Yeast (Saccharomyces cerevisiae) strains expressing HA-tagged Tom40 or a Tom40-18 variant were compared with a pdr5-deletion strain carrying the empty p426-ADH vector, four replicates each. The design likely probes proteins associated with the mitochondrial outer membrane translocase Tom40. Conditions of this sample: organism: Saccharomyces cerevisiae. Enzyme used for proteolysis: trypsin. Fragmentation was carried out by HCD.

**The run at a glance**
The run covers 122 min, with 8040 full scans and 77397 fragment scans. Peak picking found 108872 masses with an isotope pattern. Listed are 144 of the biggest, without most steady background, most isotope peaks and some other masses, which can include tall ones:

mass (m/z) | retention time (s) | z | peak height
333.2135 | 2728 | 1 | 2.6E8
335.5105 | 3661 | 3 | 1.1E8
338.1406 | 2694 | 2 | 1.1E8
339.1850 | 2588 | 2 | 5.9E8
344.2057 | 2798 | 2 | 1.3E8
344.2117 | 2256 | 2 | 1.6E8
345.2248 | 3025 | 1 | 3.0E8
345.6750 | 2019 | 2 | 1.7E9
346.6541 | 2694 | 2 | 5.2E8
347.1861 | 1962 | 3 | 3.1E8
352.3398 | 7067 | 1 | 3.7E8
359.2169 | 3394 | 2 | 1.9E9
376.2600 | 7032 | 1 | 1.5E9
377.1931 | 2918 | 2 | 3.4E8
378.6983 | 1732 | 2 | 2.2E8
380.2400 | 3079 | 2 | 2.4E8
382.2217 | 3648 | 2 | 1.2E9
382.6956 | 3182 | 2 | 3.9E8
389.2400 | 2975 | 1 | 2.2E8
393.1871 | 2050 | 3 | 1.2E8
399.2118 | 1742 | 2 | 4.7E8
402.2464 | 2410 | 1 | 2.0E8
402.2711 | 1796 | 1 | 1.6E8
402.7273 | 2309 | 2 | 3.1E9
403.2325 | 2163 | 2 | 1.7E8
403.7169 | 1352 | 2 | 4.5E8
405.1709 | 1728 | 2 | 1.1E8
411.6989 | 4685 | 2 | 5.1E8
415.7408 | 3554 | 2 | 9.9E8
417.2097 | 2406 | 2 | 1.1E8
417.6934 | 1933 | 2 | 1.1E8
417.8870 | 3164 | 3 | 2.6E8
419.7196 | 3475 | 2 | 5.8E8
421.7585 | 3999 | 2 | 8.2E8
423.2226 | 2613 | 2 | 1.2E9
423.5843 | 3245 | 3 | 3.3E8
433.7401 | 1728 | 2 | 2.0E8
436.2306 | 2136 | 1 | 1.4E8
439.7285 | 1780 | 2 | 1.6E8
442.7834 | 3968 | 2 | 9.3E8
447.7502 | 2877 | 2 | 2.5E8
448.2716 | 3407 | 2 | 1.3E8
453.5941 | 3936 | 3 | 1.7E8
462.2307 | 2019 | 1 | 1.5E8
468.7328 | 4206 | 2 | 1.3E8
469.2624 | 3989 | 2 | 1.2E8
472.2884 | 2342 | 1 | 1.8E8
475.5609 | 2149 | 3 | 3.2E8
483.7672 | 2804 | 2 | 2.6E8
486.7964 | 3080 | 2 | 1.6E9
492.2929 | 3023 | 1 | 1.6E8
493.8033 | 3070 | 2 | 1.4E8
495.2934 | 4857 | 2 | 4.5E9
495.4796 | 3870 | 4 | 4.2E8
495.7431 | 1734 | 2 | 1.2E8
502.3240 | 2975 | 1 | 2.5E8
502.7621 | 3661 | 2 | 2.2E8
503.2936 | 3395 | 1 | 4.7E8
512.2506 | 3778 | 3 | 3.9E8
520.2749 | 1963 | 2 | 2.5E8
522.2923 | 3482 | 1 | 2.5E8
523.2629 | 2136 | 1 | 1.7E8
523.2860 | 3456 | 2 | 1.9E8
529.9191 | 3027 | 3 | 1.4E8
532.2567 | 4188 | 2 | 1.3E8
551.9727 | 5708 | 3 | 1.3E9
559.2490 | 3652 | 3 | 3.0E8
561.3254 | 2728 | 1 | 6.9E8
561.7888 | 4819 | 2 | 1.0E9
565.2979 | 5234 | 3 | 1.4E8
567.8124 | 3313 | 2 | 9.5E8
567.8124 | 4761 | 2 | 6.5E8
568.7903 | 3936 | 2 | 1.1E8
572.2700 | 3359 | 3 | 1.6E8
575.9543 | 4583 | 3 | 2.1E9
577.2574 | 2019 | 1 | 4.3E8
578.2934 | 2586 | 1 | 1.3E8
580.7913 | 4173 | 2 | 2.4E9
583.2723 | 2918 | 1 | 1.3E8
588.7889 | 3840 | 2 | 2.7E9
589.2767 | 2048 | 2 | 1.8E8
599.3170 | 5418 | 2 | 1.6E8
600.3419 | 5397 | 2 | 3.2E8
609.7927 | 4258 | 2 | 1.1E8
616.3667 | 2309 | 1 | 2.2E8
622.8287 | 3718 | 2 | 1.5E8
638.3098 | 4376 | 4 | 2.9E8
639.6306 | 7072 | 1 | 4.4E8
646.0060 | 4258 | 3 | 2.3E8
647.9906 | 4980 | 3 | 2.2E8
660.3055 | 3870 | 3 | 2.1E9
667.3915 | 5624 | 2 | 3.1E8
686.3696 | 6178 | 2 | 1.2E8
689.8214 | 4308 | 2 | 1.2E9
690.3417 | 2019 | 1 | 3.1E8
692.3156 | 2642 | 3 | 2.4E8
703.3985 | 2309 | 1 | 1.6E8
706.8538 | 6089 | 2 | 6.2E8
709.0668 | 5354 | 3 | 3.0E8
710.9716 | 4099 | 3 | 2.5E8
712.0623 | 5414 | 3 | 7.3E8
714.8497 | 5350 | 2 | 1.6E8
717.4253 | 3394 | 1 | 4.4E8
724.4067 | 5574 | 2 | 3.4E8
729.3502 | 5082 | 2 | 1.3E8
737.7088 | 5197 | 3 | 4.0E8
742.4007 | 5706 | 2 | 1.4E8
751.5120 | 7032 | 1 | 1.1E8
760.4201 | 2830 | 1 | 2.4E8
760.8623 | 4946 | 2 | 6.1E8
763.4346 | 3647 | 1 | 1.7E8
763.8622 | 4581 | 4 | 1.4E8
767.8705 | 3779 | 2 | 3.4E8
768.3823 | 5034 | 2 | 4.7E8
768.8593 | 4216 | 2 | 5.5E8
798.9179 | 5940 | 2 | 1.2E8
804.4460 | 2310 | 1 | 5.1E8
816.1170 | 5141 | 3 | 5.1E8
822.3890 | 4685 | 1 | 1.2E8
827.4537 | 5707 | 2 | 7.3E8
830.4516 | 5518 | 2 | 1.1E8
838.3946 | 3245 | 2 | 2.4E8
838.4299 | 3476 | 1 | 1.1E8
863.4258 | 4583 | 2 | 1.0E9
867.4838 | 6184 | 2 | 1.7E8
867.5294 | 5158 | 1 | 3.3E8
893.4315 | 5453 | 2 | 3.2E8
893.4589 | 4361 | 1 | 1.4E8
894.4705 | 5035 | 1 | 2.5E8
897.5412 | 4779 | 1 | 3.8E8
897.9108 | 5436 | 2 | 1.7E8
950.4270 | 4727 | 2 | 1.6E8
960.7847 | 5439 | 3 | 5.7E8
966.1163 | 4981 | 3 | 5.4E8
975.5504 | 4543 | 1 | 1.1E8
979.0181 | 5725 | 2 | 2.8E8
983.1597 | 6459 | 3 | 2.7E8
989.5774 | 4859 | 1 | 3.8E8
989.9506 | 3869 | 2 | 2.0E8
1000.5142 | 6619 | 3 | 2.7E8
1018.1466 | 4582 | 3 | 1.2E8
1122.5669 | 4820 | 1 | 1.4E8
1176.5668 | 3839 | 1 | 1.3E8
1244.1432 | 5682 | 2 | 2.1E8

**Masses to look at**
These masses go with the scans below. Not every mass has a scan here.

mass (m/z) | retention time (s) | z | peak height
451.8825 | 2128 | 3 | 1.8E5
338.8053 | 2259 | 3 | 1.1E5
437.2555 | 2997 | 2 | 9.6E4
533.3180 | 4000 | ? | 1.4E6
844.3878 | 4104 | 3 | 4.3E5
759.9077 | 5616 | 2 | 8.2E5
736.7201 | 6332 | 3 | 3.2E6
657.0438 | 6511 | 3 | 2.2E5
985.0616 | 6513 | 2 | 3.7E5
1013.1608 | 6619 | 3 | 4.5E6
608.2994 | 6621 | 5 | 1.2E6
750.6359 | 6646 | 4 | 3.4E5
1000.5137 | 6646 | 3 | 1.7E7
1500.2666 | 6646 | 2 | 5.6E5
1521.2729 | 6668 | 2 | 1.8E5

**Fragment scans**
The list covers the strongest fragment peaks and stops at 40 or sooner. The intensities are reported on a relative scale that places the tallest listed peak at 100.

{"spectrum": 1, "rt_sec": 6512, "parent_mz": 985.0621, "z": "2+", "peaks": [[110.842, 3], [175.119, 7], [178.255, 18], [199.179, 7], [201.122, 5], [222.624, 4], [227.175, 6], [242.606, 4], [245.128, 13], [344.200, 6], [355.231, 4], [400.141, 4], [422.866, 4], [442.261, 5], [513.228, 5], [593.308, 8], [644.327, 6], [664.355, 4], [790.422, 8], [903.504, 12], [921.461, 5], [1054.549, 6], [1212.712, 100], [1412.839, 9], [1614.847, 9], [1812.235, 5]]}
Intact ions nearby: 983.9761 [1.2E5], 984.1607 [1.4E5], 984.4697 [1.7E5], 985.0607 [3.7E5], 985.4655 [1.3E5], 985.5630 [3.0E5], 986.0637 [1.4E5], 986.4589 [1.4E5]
Peak assignments: y1 = 175.119 | y7 = 790.422 | y8 = 903.504 | y11 = 1212.712 | y13 = 1412.839 | b2 = 227.175 | b3 = 355.231 | b4 = 442.261 | b6 = 644.327 | a2 = 199.179 | internal-SI = 201.122
Match: LIQSDSIPLVLASVAC[+71.0371]IR
Confidence: fairly confident, 90%
Also possible: -

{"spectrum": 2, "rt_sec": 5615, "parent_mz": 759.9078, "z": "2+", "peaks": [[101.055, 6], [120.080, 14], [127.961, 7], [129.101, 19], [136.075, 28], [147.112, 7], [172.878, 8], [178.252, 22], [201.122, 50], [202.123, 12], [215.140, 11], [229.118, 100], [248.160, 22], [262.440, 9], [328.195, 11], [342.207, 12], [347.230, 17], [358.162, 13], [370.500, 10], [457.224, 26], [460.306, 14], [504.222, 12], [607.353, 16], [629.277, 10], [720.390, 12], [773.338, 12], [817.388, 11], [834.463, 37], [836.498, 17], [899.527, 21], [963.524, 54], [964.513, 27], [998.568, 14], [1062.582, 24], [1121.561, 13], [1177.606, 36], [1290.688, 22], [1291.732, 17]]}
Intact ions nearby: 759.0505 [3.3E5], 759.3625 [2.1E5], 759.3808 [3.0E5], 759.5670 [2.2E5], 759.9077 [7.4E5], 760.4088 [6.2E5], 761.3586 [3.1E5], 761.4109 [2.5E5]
Peak assignments: y1 = 147.112 | y2 = 248.160 | y3 = 347.230 | y4 = 460.306 | y5 = 607.353 | y7 = 834.463 | y8 = 963.524 | y9 = 1062.582 | y10 = 1177.606 | y11 = 1290.688 | b2 = 229.118 | b3 = 342.207 | b4 = 457.224 | y1-H2O = 129.101 | a2 = 201.122 | internal-ELD = 358.162
Match: VELDVENLM[Oxidation]IVTK
Confidence: confident, 99%
Also possible: -

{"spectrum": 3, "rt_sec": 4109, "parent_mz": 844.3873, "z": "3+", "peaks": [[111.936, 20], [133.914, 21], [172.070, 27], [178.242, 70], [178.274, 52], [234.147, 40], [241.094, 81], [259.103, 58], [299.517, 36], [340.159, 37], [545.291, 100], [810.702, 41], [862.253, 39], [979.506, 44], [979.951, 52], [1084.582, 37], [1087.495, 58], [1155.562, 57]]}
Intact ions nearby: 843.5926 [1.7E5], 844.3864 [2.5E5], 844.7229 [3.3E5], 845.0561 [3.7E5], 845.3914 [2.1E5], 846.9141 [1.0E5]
Peak assignments: y2 = 234.147 | y5 = 545.291 | y11 = 1155.562 | y21++ = 1087.495 | b2 = 172.070 | b3 = 259.103 | b3-H2O = 241.094 | b4-H2O = 340.159
Match: NGSVSEANSDTNSIASTVHDPVDSK
Confidence: fairly confident, 90%
Also possible: -

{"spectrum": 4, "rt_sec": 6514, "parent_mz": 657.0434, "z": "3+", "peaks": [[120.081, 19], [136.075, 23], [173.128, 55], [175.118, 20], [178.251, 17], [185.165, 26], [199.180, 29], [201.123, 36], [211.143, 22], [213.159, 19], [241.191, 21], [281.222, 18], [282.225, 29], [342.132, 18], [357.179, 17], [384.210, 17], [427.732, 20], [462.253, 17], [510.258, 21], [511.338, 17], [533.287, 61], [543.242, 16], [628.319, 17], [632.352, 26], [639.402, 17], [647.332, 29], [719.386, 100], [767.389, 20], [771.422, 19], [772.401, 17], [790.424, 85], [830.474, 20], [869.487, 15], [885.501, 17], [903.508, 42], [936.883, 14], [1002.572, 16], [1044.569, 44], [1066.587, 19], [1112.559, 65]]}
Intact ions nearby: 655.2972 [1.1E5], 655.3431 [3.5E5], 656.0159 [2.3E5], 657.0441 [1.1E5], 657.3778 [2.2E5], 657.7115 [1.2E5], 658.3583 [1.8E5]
Same neutral mass as scan 1, at another charge and at about the same time. Shared peaks include that scan's y1, y7 and y8.
Peak assignments: y1 = 175.118 | y3 = 462.253 | y4 = 533.287 | y5 = 632.352 | y6 = 719.386 | y7 = 790.424 | y8 = 903.508 | y9 = 1002.572 | y7-H2O = 772.401 | y8-H2O = 885.501 | a2 = 199.180
Match: LIQSDSIPLVLASVAC[+71.0371]IR
Confidence: fairly confident, 90%
Also possible: -

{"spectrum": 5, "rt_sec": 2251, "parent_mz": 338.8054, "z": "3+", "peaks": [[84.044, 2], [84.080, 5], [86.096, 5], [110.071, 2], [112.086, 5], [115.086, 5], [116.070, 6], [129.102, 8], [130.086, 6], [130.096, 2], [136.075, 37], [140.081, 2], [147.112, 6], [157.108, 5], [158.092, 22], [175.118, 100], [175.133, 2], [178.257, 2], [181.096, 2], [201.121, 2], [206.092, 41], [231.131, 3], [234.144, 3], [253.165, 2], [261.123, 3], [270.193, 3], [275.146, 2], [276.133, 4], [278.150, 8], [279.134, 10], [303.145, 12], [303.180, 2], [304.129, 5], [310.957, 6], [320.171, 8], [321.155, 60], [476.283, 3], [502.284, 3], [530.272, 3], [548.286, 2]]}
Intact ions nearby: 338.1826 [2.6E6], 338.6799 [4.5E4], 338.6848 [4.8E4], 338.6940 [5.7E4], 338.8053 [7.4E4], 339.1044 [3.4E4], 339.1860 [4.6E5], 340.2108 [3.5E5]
Peak assignments: no assignments
Match: not identified

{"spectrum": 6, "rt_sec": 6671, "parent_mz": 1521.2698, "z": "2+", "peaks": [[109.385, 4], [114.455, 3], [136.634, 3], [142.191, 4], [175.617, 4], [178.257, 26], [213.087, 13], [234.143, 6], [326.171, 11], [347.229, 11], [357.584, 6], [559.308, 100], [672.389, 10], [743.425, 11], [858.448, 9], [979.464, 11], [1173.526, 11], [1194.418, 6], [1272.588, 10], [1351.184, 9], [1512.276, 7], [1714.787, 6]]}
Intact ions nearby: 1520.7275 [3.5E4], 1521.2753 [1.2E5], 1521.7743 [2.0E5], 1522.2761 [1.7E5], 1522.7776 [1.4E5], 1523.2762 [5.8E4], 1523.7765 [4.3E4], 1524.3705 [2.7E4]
Peak assignments: y2 = 234.143 | y3 = 347.229 | y5 = 559.308 | y6 = 672.389 | y7 = 743.425 | y8 = 858.448 | b11 = 1173.526 | b12 = 1272.588 | b18++ = 979.464 | p-H2O++ = 1512.276 | internal-PD = 213.087 | internal-IPD = 326.171
Match: [Acetyl]-AIDSSQTAGYHVDLTIQDLLDAIPDISK
Confidence: doubtful, 30%
Also possible: -

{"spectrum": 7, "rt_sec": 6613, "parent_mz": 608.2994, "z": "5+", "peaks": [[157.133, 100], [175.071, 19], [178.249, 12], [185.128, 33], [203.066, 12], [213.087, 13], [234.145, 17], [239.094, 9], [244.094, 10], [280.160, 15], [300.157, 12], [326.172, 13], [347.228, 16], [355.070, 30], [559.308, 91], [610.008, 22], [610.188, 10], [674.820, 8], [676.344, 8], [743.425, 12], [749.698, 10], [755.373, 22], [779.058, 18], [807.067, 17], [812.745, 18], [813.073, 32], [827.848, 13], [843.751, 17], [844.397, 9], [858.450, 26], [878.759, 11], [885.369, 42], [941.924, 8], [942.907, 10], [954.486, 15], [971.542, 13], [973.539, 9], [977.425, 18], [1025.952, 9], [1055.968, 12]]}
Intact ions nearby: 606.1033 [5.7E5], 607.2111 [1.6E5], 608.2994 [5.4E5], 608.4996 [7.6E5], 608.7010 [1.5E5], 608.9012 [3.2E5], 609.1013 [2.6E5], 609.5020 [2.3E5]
Peak assignments: y2 = 234.145 | y3 = 347.228 | y5 = 559.308 | y5++ = 280.160 | y7 = 743.425 | y8 = 858.450 | y9 = 971.542 | y20+++ = 755.373 | y21+++ = 779.058 | y22+++ = 812.745 | b2 = 185.128 | b3 = 300.157 | b18++ = 977.425 | a2 = 157.133 | internal-SS = 175.071 | internal-DS = 203.066 | internal-PD = 213.087 | internal-QD = 244.094 | internal-IPD = 326.172 | y22+++ isotope = 813.073
Match: AIDSSQTAGYHVDLTIQDLLDAIPDISK with a calcium ion in place of two protons (+37.947 Da); the site is not settled
Confidence: tentative, 40%
Also possible: -

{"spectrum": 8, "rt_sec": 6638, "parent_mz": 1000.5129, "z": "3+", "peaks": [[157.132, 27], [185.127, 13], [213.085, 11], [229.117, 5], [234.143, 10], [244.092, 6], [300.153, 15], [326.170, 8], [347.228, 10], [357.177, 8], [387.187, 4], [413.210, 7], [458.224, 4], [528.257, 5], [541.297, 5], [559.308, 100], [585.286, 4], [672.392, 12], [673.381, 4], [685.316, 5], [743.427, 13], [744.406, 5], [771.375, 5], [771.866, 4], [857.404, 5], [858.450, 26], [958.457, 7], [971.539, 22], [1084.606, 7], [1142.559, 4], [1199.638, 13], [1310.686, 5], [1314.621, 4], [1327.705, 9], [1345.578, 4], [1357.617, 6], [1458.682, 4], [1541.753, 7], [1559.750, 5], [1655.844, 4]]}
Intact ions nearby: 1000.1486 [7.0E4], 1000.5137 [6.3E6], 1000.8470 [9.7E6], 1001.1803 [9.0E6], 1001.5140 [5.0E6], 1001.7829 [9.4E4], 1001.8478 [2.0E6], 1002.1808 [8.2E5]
Peak assignments: y2 = 234.143 | y3 = 347.228 | y5 = 559.308 | y6 = 672.392 | y7 = 743.427 | y8 = 858.450 | y9 = 971.539 | y10 = 1084.606 | y11 = 1199.638 | y12 = 1327.705 | b2 = 185.127 | b3 = 300.153 | b4 = 387.187 | b13 = 1345.578 | b14 = 1458.682 | b15 = 1559.750 | b18++ = 958.457 | y5-H2O = 541.297 | y12-NH3 = 1310.686 | b7-H2O = 685.316 | b15-H2O = 1541.753 | b15-H2O++ = 771.375 | b15-NH3++ = 771.866 | a2 = 157.132 | internal-PD = 213.085 | internal-ID = 229.117 | internal-QD = 244.092 | internal-IPD = 326.170 | internal-IQD = 357.177 | internal-TIQD = 458.224
Match: AIDSSQTAGYHVDLTIQDLLDAIPDISK
Confidence: confident, 99%
Also possible: -

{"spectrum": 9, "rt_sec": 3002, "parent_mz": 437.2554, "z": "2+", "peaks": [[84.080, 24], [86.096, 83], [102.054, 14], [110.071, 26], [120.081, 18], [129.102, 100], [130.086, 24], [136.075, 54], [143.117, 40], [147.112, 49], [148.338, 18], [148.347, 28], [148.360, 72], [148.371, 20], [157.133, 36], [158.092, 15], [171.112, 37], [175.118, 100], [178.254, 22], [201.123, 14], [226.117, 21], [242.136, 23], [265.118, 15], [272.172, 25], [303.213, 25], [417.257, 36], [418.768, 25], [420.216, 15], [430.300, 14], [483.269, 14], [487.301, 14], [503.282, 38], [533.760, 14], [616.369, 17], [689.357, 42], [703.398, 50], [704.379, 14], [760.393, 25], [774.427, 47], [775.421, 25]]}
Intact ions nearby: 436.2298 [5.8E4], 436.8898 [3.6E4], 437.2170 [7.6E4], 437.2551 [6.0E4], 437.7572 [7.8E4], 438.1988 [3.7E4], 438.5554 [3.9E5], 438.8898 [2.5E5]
Peak assignments: y1 = 147.112 | y5 = 503.282 | y6 = 616.369 | y7 = 703.398 | y8 = 774.427 | b2 = 171.112 | y1-H2O = 129.102 | y1-NH3 = 130.086 | a2 = 143.117 | imm(K-NH3) = 84.080 | imm(L/I) = 86.096
Match: VASIGPTTK
Confidence: confident, 99%
Also possible: -

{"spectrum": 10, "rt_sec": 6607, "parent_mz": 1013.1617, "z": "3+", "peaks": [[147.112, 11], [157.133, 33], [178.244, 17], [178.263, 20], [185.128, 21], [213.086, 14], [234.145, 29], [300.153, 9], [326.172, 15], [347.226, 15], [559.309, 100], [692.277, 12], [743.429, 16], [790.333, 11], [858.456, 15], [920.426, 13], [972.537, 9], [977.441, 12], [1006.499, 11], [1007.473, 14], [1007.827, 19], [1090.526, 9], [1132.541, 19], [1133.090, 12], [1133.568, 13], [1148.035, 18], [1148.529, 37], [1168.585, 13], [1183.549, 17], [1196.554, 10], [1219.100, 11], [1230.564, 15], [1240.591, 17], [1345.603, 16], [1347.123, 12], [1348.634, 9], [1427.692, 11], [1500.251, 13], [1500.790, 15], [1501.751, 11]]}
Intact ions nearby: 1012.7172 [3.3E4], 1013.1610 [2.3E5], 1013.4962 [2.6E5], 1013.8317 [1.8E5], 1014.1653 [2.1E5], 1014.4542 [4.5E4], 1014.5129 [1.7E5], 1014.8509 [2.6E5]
Peak assignments: y1 = 147.112 | y2 = 234.145 | y3 = 347.226 | y5 = 559.309 | y7 = 743.429 | y8 = 858.456 | y20++ = 1132.541 | b2 = 185.128 | b3 = 300.153 | b12 = 1230.564 | b13 = 1345.603 | b18++ = 977.441 | b20++ = 1090.526 | b21++ = 1148.035 | b22++ = 1183.549 | y12-NH3 = 1348.634 | a2 = 157.133 | p-NH3+++ = 1007.473 | internal-PD = 213.086 | internal-IPD = 326.172 | b21++ isotope = 1148.529
Match: AIDSSQTAGYHVDLTIQDLLDAIPDISK + a calcium ion in place of two protons (+37.947 Da) (site open)
Confidence: tentative, 40%
Also possible: -

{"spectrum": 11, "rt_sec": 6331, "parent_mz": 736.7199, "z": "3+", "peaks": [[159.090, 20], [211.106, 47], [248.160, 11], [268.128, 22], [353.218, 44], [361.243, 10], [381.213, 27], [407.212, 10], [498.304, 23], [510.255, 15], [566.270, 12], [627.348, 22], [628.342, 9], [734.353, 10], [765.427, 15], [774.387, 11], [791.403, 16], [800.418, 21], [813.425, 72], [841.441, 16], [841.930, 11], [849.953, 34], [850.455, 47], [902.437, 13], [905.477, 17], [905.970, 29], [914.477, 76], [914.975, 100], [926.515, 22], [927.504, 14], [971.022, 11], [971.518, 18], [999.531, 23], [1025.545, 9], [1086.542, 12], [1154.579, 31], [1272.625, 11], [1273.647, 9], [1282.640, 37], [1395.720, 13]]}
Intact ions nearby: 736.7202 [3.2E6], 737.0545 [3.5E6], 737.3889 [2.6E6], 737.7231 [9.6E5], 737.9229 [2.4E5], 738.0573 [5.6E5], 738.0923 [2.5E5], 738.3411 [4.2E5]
Peak assignments: y2 = 248.160 | y3 = 361.243 | y4 = 498.304 | y5 = 627.348 | y6 = 813.425 | y6++ = 407.212 | y7 = 926.515 | y12++ = 800.418 | y13++ = 849.953 | y14++ = 914.477 | y15++ = 971.022 | y16++ = 999.531 | b2 = 211.106 | b3 = 268.128 | b4 = 381.213 | b5 = 510.255 | b7 = 765.427 | b9 = 1025.545 | b10 = 1154.579 | b11 = 1282.640 | b12 = 1395.720 | b13++ = 791.403 | y13-NH3++ = 841.441 | y14-H2O++ = 905.477 | y14-NH3++ = 905.970 | a4 = 353.218 | internal-IWEH = 566.270 | imm(W) = 159.090 | y13++ isotope = 850.455 | y14++ isotope = 914.975 | y15++ isotope = 971.518
Match: IN[Ammonia-loss]GIEVRPYEQIWEHLTK
Confidence: leaning, 75%
Also possible: -

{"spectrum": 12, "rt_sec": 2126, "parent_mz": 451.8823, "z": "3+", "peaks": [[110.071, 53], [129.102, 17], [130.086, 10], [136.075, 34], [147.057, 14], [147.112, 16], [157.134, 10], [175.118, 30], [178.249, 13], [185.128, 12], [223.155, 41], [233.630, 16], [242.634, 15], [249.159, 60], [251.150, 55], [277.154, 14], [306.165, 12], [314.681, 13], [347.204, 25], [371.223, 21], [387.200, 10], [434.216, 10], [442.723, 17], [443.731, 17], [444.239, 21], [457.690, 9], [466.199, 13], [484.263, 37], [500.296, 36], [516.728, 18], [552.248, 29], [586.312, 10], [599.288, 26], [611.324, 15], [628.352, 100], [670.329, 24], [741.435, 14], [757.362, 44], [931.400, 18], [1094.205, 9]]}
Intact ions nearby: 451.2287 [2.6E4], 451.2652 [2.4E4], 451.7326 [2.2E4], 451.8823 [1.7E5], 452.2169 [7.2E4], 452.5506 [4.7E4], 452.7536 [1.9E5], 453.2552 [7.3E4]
Peak assignments: y1 = 175.118 | y3 = 347.204 | y4 = 484.263 | y4++ = 242.634 | y5 = 599.288 | y6 = 670.329 | y7 = 757.362 | y8 = 931.400 | y8++ = 466.199 | y9++ = 516.728 | y10++ = 552.248 | b2 = 251.150 | y4-H2O++ = 233.630 | y8-NH3++ = 457.690 | a2 = 223.155 | internal-LA-CO = 157.134 | internal-LA = 185.128 | imm(H) = 110.071
Match: HLATC[+71.0371]SADHTAR
Confidence: fairly confident, 90%
Also possible: -

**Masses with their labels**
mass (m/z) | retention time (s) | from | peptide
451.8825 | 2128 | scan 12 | HLATC[+71.0371]SADHTAR
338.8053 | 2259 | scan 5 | not assigned
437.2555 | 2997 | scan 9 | VASIGPTTK
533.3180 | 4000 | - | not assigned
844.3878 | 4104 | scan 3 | NGSVSEANSDTNSIASTVHDPVDSK
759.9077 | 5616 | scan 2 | VELDVENLM[Oxidation]IVTK
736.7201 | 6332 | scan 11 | IN[Ammonia-loss]GIEVRPYEQIWEHLTK (uncertain)
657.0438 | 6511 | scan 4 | LIQSDSIPLVLASVAC[+71.0371]IR
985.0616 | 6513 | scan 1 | LIQSDSIPLVLASVAC[+71.0371]IR
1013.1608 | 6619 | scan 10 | AIDSSQTAGYHVDLTIQDLLDAIPDISK + a calcium ion in place of two protons (+37.947 Da) (site open) (only a guess)
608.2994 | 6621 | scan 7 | AIDSSQTAGYHVDLTIQDLLDAIPDISK plus a calcium ion in place of two protons (+37.947 Da), site not determined (only a guess)
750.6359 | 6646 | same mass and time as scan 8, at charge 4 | AIDSSQTAGYHVDLTIQDLLDAIPDISK
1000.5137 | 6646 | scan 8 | AIDSSQTAGYHVDLTIQDLLDAIPDISK
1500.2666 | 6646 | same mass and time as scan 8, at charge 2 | AIDSSQTAGYHVDLTIQDLLDAIPDISK
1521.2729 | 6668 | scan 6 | [Acetyl]-AIDSSQTAGYHVDLTIQDLLDAIPDISK (only a guess)